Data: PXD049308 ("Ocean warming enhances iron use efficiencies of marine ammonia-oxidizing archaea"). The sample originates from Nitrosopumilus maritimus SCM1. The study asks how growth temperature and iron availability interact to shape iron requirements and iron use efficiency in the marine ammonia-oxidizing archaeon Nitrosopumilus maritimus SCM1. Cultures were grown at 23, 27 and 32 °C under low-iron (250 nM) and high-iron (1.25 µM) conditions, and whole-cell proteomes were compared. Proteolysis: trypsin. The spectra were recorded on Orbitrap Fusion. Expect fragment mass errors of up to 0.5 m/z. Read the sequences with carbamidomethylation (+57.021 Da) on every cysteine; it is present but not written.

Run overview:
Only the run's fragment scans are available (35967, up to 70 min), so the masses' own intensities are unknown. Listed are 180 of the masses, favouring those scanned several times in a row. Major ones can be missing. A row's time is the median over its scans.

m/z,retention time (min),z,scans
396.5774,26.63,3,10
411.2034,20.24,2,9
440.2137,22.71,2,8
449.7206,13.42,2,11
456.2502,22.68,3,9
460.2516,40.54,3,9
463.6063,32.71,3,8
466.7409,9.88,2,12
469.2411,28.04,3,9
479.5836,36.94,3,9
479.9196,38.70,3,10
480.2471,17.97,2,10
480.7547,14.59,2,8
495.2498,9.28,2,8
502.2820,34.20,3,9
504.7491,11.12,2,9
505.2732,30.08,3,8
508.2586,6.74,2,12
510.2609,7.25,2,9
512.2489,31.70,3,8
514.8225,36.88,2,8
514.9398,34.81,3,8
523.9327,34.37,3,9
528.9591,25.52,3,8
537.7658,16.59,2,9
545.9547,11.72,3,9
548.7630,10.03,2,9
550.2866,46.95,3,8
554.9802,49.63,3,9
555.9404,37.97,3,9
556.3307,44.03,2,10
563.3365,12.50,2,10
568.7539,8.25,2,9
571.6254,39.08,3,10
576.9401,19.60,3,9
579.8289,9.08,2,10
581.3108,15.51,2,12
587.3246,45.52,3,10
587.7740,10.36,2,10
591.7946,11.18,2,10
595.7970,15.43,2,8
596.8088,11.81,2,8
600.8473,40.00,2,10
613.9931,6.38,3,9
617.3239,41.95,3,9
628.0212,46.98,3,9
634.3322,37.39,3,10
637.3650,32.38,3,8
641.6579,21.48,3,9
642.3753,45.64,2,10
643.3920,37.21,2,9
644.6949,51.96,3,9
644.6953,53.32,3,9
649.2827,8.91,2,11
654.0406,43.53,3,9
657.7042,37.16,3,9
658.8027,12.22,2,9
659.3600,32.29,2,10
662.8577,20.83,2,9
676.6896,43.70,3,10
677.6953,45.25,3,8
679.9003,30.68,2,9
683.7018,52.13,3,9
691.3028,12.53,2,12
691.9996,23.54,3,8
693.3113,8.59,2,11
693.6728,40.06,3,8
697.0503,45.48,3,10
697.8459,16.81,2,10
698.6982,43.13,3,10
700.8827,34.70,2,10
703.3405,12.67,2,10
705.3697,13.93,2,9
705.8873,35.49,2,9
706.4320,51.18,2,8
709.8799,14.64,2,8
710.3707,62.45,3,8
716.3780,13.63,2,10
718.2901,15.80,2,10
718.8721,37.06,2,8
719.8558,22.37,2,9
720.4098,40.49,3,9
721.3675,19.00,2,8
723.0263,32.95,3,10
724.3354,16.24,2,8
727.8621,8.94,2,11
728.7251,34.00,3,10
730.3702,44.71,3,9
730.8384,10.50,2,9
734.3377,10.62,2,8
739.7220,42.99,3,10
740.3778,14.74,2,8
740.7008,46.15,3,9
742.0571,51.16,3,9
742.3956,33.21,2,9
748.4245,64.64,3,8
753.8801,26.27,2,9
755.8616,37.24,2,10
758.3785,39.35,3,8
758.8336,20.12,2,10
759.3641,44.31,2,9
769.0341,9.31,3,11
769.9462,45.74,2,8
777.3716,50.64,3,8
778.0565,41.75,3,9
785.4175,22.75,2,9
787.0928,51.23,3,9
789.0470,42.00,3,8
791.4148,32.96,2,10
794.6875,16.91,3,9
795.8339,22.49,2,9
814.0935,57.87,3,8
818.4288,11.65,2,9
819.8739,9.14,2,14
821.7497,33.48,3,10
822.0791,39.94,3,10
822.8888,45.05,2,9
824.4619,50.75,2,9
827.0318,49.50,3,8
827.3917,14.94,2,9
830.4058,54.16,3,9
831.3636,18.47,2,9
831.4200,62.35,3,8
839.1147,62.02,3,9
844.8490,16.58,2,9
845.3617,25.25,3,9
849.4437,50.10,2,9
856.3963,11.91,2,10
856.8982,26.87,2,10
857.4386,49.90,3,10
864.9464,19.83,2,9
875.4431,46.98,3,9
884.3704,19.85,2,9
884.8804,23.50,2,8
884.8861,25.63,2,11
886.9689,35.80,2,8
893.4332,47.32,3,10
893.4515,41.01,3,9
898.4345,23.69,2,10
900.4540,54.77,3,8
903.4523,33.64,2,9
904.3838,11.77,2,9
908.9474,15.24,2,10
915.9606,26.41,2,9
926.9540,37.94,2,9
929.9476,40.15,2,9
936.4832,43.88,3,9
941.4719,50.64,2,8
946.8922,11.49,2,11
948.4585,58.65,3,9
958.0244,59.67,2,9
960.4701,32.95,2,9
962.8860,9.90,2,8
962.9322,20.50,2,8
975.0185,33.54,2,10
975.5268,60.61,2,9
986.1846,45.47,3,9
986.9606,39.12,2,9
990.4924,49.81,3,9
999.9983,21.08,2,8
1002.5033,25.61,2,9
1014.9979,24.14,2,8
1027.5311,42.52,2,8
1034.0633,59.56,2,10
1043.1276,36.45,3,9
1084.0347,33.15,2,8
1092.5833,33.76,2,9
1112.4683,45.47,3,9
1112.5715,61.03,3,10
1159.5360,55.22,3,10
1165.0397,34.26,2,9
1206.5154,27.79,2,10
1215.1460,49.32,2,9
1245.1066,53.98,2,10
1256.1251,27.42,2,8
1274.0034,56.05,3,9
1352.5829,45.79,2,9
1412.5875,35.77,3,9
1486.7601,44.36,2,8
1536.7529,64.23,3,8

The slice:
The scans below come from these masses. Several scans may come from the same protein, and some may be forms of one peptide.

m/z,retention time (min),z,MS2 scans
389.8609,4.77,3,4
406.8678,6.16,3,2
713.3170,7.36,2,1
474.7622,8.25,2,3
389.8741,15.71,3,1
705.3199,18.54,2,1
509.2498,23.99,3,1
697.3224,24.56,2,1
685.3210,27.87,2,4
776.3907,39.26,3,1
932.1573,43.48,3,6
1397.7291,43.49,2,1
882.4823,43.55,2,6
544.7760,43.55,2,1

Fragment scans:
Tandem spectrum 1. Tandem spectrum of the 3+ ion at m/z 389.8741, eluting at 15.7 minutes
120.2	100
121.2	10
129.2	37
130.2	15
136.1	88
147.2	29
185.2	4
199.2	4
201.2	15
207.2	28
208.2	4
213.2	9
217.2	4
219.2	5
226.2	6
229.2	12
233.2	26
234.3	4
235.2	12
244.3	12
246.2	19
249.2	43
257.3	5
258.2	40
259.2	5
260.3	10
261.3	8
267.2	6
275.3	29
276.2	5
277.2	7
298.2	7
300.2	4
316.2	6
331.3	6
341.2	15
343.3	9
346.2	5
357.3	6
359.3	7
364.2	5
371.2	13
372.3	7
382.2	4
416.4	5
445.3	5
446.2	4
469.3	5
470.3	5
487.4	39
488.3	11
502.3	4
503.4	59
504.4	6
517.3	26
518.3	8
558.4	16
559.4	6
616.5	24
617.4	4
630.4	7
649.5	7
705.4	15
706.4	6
Proposed peptide: VESFFAPDKK
Probability correct: 0.99
Interpreted peaks: immonium F (120.2); y(2)-NH3 (258.2); y(4) (487.4); y(1)-H2O (129.2); y(1) (147.2); y(2) (275.3); y(5) (558.4); a(2) (201.2); b(6)²⁺ (341.2); y(6) (705.4); b(2) (229.2); y(4)²⁺ (244.3); y(4) iso1 (488.3); b(3)-H2O (298.2); y(6) iso1 (706.4); y(5) iso1 (559.4); b(3) (316.2); y(2)-H2O (257.3); b(4)-H2O (445.3); y(4)-H2O (469.3)

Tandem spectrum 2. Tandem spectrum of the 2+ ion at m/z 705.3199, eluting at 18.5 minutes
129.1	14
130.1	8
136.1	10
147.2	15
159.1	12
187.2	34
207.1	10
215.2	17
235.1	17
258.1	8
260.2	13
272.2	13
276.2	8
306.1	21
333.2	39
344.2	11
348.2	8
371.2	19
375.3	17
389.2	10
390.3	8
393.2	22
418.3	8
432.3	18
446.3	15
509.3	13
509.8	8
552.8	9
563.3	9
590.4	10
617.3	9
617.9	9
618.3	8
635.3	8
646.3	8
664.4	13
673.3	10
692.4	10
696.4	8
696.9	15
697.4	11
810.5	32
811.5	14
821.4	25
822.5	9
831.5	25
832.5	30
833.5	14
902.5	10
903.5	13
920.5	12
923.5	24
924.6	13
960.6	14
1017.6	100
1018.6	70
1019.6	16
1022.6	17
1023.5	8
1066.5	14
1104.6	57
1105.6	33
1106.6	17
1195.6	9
Proposed peptide: TGM[Oxidation]SPVEEMVGEK
Probability correct: 0.99
Interpreted peaks: y(9) (1017.6); y(9) iso1 (1018.6); y(10) (1104.6); y(3) (333.2); y(10) iso1 (1105.6); y(7) (821.4); b(4) (393.2); b(3) (306.1); y(4) (432.3); b(4)-H2O (375.3); y(1) (147.2); y(1)-H2O (129.1); y(9)²⁺ (509.3); y(8) (920.5); b(2) (159.1); y(8)-H2O (902.5); y(6) (692.4); y(5) (563.3); y(10)²⁺ (552.8); y(7) iso1 (822.5); p-H2O²⁺ (696.4); y(2)-H2O (258.1); y(2) (276.2)

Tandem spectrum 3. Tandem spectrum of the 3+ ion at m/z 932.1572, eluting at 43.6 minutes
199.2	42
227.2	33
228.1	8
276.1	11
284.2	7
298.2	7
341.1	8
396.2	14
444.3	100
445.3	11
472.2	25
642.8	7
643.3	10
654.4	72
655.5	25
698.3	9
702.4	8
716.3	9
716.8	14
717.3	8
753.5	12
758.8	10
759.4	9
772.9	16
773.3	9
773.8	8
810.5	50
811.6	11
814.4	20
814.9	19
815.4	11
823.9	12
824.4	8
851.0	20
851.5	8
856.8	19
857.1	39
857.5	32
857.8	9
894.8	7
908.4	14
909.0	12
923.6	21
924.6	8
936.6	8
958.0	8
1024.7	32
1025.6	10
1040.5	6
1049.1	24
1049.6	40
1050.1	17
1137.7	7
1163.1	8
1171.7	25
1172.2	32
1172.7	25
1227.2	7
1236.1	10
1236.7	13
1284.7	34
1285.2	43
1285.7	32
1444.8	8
Proposed peptide: LLPEGGMPEYHTGQFLTIGVPIPAEK
Probability correct: 0.99
Interpreted peaks: y(4) (444.3); y(6) (654.4); y(8) (810.5); a(2) (199.2); y(24)³⁺ (857.1); y(24)²⁺ or y(12) (1284.7); b(2) (227.2); y(10) (1024.7); y(6) iso1 (655.5); y(22)²⁺ (1171.7); y(19)²⁺ (1049.1); y(9) (923.6); y(7) (753.5); y(8) iso1 (811.6); y(2) (276.1); y(4) iso1 (445.3); y(10) iso1 (1025.6); y(23)²⁺ (1236.1); b(7) (698.3); y(23)³⁺ (824.4); y(25)³⁺ (894.8); y(12)²⁺ (642.8); y(11) (1137.7); b(6)²⁺ (284.2); y(23)-H2O²⁺ (1227.2)

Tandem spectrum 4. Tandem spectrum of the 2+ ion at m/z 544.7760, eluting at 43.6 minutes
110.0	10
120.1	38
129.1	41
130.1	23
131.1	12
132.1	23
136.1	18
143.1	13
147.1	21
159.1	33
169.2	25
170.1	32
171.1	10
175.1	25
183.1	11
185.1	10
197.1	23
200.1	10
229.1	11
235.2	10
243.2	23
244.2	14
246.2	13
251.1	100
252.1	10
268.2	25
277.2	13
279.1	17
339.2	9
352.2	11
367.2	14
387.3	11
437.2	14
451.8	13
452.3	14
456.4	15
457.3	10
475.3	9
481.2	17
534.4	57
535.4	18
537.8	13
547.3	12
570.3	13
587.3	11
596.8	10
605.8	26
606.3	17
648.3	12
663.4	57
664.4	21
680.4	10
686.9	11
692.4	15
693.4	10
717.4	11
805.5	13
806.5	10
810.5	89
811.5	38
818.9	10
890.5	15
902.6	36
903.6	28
Proposed peptide: DYFEFVIR
Probability correct: 0.99
Interpreted peaks: a(2) (251.1); y(6) (810.5); y(4) (534.4); y(5) (663.4); immonium F (120.1); y(6) iso1 (811.5); y(1) (175.1); y(5) iso1 (664.4); immonium Y (136.1); y(4) iso1 (535.4); b(2) (279.1); y(3) (387.3)

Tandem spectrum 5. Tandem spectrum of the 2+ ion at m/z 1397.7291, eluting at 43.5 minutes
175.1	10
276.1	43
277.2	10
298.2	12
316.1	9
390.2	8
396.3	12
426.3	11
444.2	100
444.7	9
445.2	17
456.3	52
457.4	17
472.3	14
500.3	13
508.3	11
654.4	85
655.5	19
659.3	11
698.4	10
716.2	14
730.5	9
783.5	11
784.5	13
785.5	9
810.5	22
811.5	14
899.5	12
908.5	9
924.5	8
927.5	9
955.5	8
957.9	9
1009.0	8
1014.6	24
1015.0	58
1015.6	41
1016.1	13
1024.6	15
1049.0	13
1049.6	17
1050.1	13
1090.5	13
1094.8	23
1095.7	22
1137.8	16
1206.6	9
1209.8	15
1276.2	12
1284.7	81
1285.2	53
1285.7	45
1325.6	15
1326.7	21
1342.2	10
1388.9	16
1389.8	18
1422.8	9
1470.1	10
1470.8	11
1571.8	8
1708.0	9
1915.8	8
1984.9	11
Same neutral mass as scan 3, at another charge and at about the same time. The peaks in common include that scan's b(7), y(2), y(4), y(6), y(8), y(10), y(11) and y(19)²⁺.
Proposed peptide: LLPEGGMPEYHTGQFLTIGVPIPAEK
Probability correct: 0.90
Interpreted peaks: y(4) (444.2); y(6) (654.4); y(12) or y(24)²⁺ (1284.7); y(2) (276.1); y(8) (810.5); y(6) iso1 (655.5); p-H2O²⁺ (1388.9); y(11) (1137.8); y(10) (1024.6); b(12) (1325.6); y(8) iso1 (811.5); y(19)²⁺ (1049.0); b(18) (1984.9); y(4)-H2O (426.3); b(7) (698.4); y(16) (1708.0); b(11)-H2O (1206.6); b(9) (924.5)

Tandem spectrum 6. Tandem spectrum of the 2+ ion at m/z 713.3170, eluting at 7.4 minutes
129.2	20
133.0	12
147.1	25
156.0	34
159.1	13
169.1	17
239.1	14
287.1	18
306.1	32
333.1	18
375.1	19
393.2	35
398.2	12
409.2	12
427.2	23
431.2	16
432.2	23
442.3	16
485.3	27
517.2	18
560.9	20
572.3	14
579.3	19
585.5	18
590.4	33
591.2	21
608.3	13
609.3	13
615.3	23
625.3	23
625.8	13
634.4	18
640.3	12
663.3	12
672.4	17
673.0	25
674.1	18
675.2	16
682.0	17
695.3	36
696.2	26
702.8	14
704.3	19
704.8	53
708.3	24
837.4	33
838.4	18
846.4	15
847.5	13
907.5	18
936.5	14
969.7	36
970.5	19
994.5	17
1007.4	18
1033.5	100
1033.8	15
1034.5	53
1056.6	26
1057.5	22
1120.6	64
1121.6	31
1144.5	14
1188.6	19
Against scan 2, this peptide measures about 15.99 Da heavier. Shared peaks include scan 2's b(2), b(3), b(4), y(1), y(3) and y(4). Moved by the same mass: that scan's y(5) to 579.3, y(6) to 708.3, y(7) to 837.4, y(8) to 936.5, y(9) to 1033.5.
Proposed peptide: TGM[Oxidation]SPVEEM[Oxidation]VGEK
Probability correct: 0.99
Interpreted peaks: y(9) (1033.5); y(10) (1120.6); b(4) (393.2); y(7) (837.4); b(3) (306.1); y(10) iso1 (1121.6); y(1) (147.1); y(6) (708.3); y(4) (432.2); y(1)-H2O (129.2); y(10)²⁺ (560.9); b(4)-H2O (375.1); p-H2O²⁺ (704.3); y(5) (579.3); y(9)²⁺ (517.2); y(7) iso1 (838.4); y(3) (333.1); y(11)²⁺ (634.4); b(9) (994.5); y(8) (936.5); b(2) (159.1)

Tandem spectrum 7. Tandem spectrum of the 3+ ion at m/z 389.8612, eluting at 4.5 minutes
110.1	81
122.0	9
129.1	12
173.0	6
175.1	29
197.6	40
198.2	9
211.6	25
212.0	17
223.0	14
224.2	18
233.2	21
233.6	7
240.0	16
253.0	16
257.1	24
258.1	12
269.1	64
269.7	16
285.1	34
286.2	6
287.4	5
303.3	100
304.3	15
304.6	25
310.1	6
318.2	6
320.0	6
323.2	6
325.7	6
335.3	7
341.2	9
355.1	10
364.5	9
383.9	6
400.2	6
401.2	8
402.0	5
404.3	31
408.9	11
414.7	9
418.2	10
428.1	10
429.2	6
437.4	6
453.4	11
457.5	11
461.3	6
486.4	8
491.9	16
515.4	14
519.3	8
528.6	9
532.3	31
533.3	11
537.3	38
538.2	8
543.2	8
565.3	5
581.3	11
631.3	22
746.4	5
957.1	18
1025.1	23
Proposed peptide: HFHDVNDKR
Probability correct: 0.99
Interpreted peaks: y(2) (303.3); immonium H (110.1); b(4)²⁺ (269.1); b(4) (537.3); b(2) (285.1); y(4) (532.3); y(1) (175.1); b(3)²⁺ (211.6); a(2) (257.1); y(5) (631.3); y(4) iso1 (533.3); y(3) (418.2); y(3)-NH3 (401.2); b(4)-H2O (519.3); b(4) iso1 (538.2); y(3)-H2O (400.2); p-H2O³⁺ (383.9); y(6) (746.4)

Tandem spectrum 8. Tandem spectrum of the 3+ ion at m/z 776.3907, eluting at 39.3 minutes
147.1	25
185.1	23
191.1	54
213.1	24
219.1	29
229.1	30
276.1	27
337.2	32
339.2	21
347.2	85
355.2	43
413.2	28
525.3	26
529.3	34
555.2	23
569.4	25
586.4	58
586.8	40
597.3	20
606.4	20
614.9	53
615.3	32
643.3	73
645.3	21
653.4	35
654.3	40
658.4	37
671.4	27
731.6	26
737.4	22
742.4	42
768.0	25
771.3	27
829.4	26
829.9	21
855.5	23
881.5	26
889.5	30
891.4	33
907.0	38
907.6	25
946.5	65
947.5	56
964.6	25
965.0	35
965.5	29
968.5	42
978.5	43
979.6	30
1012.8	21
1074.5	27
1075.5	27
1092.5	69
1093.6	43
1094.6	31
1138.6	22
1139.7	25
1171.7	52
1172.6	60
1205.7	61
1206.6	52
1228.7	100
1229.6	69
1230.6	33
Proposed peptide: QGTIDGVIDSLGPQGFVTEHEK
Probability correct: 0.99
Interpreted peaks: y(11) (1228.7); y(5) (643.3); y(11) iso1 (1229.6); y(8) (946.5); y(10)²⁺ or y(16)³⁺ (586.4); y(11)²⁺ (614.9); y(10) (1171.7); b(10)-H2O (968.5); y(6) (742.4); b(7)-NH3 (654.3); y(17)²⁺ (907.0); b(7)-H2O (653.4); y(7) (889.5); y(3) (413.2); y(9) (1074.5); y(2) (276.1); b(7) or y(12)²⁺ (671.4); y(4)-NH3 (525.3); y(15)²⁺ (829.4); b(9)-H2O (881.5); y(18)²⁺ (964.6); y(1) (147.1); b(12)-H2O (1138.6)

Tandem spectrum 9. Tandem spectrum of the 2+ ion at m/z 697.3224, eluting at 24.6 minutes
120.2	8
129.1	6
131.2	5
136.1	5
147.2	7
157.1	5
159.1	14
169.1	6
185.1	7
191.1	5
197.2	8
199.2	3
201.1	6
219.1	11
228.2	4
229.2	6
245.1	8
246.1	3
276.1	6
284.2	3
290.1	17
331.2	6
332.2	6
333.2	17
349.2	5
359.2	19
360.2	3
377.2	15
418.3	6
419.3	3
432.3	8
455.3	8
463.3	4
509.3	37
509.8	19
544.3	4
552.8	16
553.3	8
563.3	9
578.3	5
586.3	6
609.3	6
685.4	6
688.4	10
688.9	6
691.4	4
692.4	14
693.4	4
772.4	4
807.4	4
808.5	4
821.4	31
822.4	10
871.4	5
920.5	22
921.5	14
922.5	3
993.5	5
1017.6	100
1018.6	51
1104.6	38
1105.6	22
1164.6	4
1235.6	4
Compared with scan 2, the neutral mass is about 15.99 Da lighter. Recurring here: that scan's y(5), y(6), y(7), y(8), y(9), y(9)²⁺, y(10) and y(10)²⁺. Moved by the same mass: that scan's b(3) to 290.1, b(4) to 377.2.
Proposed peptide: TGMSPVEEMVGEK
Probability correct: 0.99
Interpreted peaks: y(9) (1017.6); y(9) iso1 (1018.6); y(10) (1104.6); y(9)²⁺ (509.3); y(7) (821.4); y(8) (920.5); y(10) iso1 (1105.6); b(4)-H2O (359.2); b(3) (290.1); y(3) (333.2); y(10)²⁺ (552.8); b(4) (377.2); y(8) iso1 (921.5); y(6) (692.4); b(2) (159.1); y(7) iso1 (822.4); p-H2O²⁺ (688.4); y(5) (563.3); y(4) (432.3); y(1) (147.2); y(1)-H2O (129.1); b(7)-NH3 (685.4); y(2) (276.1); a(4) (349.2); a(2) (131.2); y(6) iso1 (693.4); y(11) (1235.6)

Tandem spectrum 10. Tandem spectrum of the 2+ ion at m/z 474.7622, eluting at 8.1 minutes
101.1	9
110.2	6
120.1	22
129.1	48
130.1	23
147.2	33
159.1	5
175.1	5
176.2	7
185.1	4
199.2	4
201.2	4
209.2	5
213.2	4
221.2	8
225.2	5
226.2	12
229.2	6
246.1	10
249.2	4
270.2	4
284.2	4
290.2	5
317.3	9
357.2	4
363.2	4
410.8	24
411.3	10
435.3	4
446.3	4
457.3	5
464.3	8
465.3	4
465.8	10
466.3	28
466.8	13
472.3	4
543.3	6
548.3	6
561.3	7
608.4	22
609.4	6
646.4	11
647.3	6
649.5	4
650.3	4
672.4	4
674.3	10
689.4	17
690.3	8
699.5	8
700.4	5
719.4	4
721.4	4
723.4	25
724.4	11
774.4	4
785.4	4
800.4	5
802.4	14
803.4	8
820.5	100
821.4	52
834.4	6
Proposed peptide: KPDGSFGIK
Probability correct: 0.99
Interpreted peaks: y(8) (820.5); y(8) iso1 (821.4); y(1)-H2O (129.1); y(1) (147.2); y(7) (723.4); y(8)²⁺ (410.8); y(6) (608.4); immonium F (120.1); b(7) (689.4); b(8) (802.4); b(2) (226.2); y(7) iso1 (724.4); p-H2O²⁺ (465.8); y(3) (317.3); a(1) (101.1); b(7) iso1 (690.3); y(4) (464.3); y(6) iso1 (609.4); b(2)-NH3 (209.2); a(5) (457.3); a(8) (774.4); b(8)-NH3 (785.4); b(7)-NH3 (672.4); y(4)-H2O (446.3)

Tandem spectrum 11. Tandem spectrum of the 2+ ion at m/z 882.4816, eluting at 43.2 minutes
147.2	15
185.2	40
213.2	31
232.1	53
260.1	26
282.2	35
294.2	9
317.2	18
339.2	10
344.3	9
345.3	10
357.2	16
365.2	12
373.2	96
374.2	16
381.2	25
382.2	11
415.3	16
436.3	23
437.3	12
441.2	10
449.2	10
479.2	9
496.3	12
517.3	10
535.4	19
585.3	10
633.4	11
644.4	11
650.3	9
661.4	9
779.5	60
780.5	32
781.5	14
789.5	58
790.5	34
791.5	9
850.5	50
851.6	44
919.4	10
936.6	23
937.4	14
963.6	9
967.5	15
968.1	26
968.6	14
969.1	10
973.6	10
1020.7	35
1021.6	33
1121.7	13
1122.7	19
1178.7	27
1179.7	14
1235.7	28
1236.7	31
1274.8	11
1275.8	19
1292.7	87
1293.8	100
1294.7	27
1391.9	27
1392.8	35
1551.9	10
Proposed peptide: VICVGGGTGIAPFVAFAK
Probability correct: 0.99
Interpreted peaks: b(3) (373.2); y(14) (1292.7); y(7) (779.5); y(8) (850.5); a(2) (185.2); y(10) (1020.7); y(7) iso1 (780.5); b(2) (213.2); y(13) (1235.7); y(15) (1391.9); y(12) (1178.7); y(4) (436.3); y(14)-NH3 (1275.8); y(5) (535.4); b(3) iso1 (374.2); b(11)-H2O (967.5); y(1) (147.2); y(12) iso1 (1179.7); y(11) (1121.7); y(3) (365.2); y(14)-H2O (1274.8); y(5)-H2O (517.3); y(16) (1551.9); a(3) (345.3); y(9) (963.6)

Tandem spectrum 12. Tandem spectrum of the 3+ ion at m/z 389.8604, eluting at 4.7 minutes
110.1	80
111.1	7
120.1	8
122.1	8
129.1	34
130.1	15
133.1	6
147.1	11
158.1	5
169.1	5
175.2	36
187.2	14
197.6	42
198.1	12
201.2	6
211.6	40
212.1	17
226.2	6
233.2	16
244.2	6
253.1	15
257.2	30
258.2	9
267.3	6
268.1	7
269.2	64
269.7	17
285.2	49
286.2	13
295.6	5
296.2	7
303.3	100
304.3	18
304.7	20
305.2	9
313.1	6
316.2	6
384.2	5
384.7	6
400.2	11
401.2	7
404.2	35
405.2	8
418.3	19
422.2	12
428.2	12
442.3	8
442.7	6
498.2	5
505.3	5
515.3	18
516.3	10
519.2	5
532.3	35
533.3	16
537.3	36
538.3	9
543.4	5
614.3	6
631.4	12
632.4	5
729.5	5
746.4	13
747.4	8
The same precursor as scan 7 and at about the same time. Recurring here: scan 7's b(4), b(4)²⁺, y(1), y(2), y(3), y(4), y(5) and y(6).
Proposed peptide: HFHDVNDKR
Probability correct: 0.99
Interpreted peaks: y(2) (303.3); immonium H (110.1); b(4)²⁺ (269.2); b(2) (285.2); b(3)²⁺ (211.6); y(1) (175.2); b(4) (537.3); b(3)-H2O (404.2); y(4) (532.3); a(2) (257.2); y(3) (418.3); y(4)-NH3 (515.3); y(4) iso1 (533.3); y(6) (746.4); b(3) (422.2); y(5) (631.4); y(3)-H2O (400.2); b(4) iso1 (538.3); immonium F (120.1); y(7)²⁺ (442.3); b(3)-H2O iso1 (405.2); y(6) iso1 (747.4); y(5)-NH3 (614.3); y(5)²⁺ (316.2); y(5) iso1 (632.4); y(1)-NH3 (158.1); b(4)-H2O (519.2)

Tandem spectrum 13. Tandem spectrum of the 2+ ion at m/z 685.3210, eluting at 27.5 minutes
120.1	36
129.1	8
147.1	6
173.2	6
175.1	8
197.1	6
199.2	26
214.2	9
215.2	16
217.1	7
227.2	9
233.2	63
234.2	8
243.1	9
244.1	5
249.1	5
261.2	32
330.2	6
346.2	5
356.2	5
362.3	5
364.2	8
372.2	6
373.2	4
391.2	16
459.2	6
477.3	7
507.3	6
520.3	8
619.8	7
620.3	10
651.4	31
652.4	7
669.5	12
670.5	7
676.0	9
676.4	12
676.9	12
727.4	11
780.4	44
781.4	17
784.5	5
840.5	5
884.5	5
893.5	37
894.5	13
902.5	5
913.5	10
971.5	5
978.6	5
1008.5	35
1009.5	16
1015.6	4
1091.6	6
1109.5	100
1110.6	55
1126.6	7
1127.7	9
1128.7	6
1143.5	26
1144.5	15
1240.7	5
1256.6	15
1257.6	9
Proposed peptide: LFTDLEMESER
Probability correct: 0.99
Interpreted peaks: y(9) (1109.5); a(2) (233.2); y(9) iso1 (1110.6); y(6) (780.4); y(7) (893.5); immonium F (120.1); y(8) (1008.5); b(2) (261.2); y(5) (651.4); y(6) iso1 (781.4); y(8) iso1 (1009.5); y(3) (391.2); y(10) (1256.6); y(7) iso1 (894.5); p-H2O²⁺ (676.4); b(2)-H2O (243.1); y(10) iso1 (1257.6); y(1) (175.1); y(4) (520.3); y(10)-H2O²⁺ (619.8); y(5) iso1 (652.4); b(4) (477.3); y(9)-H2O (1091.6); b(4)-H2O (459.2); b(3) (362.3)

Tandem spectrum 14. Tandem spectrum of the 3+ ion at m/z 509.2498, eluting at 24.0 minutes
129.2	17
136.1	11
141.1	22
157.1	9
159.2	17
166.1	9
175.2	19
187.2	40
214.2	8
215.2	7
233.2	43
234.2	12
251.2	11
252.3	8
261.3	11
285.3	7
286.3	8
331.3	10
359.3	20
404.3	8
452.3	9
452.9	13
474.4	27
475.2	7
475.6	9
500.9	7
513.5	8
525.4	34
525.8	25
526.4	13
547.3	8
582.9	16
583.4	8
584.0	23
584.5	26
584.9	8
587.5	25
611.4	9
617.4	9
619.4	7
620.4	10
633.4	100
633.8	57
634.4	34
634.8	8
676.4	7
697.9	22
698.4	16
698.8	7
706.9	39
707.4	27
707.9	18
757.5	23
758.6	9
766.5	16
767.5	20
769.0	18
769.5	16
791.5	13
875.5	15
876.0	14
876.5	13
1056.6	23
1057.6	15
Relative to scan 13, this peptide measures about 156.10 Da heavier. Shared peaks include scan 13's b(2) and y(1). Shifted by that mass: that scan's y(3) to 547.3 (y(4) here).
Proposed peptide: LFTDLEMESERR
Probability correct: 0.99
Interpreted peaks: y(10)²⁺ (633.4); a(2) (233.2); y(11)²⁺ (706.9); y(8)²⁺ (525.4); y(1) (175.2); y(9)²⁺ (582.9); b(2) (261.3); y(2) (331.3); y(2)²⁺ (166.1); y(1)-H2O (157.1); y(6)²⁺ (404.3); y(4) (547.3)

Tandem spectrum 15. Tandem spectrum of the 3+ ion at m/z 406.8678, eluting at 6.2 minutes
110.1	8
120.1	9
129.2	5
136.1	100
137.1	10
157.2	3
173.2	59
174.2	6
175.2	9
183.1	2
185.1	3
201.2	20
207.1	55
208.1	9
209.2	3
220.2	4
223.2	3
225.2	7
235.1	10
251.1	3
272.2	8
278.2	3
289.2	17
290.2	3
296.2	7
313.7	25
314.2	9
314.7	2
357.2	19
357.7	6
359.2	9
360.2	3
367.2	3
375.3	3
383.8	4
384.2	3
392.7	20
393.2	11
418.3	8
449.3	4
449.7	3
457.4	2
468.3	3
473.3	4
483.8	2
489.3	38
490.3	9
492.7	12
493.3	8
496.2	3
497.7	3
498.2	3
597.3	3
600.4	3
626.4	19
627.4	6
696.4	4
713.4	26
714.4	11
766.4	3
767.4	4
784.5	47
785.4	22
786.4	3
Proposed peptide: AYSIASHAENR
Probability correct: 0.99
Interpreted peaks: immonium Y (136.1); a(2) (207.1); y(7) (784.5); y(4) (489.3); y(6) (713.4); y(5)²⁺ (313.7); y(7) iso1 (785.4); y(5) (626.4); y(2) (289.2); y(9)²⁺ (492.7); y(6) iso1 (714.4); b(2) (235.1); y(1) (175.2); y(4) iso1 (490.3); y(3) (418.3); immonium H (110.1); y(2)-NH3 (272.2); y(5) iso1 (627.4); y(7)-NH3 (767.4); y(8)²⁺ (449.3); y(6)-NH3 (696.4); y(1)-H2O (157.2); y(7)-H2O (766.4)

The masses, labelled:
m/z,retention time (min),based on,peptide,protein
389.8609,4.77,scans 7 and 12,HFHDVNDKR,Oxidoreductase FAD/NAD(P)-binding domain protein (A9A335)
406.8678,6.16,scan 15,AYSIASHAENR,Oxidoreductase FAD/NAD(P)-binding domain protein (A9A335)
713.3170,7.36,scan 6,TGM[Oxidation]SPVEEM[Oxidation]VGEK,Oxidoreductase FAD/NAD(P)-binding domain protein (A9A335)
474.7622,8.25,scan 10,KPDGSFGIK,Oxidoreductase FAD/NAD(P)-binding domain protein (A9A335)
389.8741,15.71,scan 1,VESFFAPDKK,Oxidoreductase FAD/NAD(P)-binding domain protein (A9A335)
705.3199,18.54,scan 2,TGM[Oxidation]SPVEEMVGEK,Oxidoreductase FAD/NAD(P)-binding domain protein (A9A335)
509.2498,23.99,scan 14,LFTDLEMESERR,Oxidoreductase FAD/NAD(P)-binding domain protein (A9A335)
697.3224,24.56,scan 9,TGMSPVEEMVGEK,Oxidoreductase FAD/NAD(P)-binding domain protein (A9A335)
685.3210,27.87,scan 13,LFTDLEMESER,Oxidoreductase FAD/NAD(P)-binding domain protein (A9A335)
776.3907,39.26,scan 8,QGTIDGVIDSLGPQGFVTEHEK,Oxidoreductase FAD/NAD(P)-binding domain protein (A9A335)
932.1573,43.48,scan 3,LLPEGGMPEYHTGQFLTIGVPIPAEK,Oxidoreductase FAD/NAD(P)-binding domain protein (A9A335)
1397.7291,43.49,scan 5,LLPEGGMPEYHTGQFLTIGVPIPAEK,Oxidoreductase FAD/NAD(P)-binding domain protein (A9A335)
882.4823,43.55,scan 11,VICVGGGTGIAPFVAFAK,Oxidoreductase FAD/NAD(P)-binding domain protein (A9A335)
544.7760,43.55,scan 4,DYFEFVIR,Oxidoreductase FAD/NAD(P)-binding domain protein (A9A335)

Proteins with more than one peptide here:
- Scans 1, 2, 3, 4, 5, 6, 7, 8, 9, 10, 11, 12, 13, 14 and 15: 11 peptides of Oxidoreductase FAD/NAD(P)-binding domain protein (Nmar_0267, A9A335). These scans cover residues 24-49, 55-73, 122-148, 167-178, 209-231 and 245-275 of its 280 residues.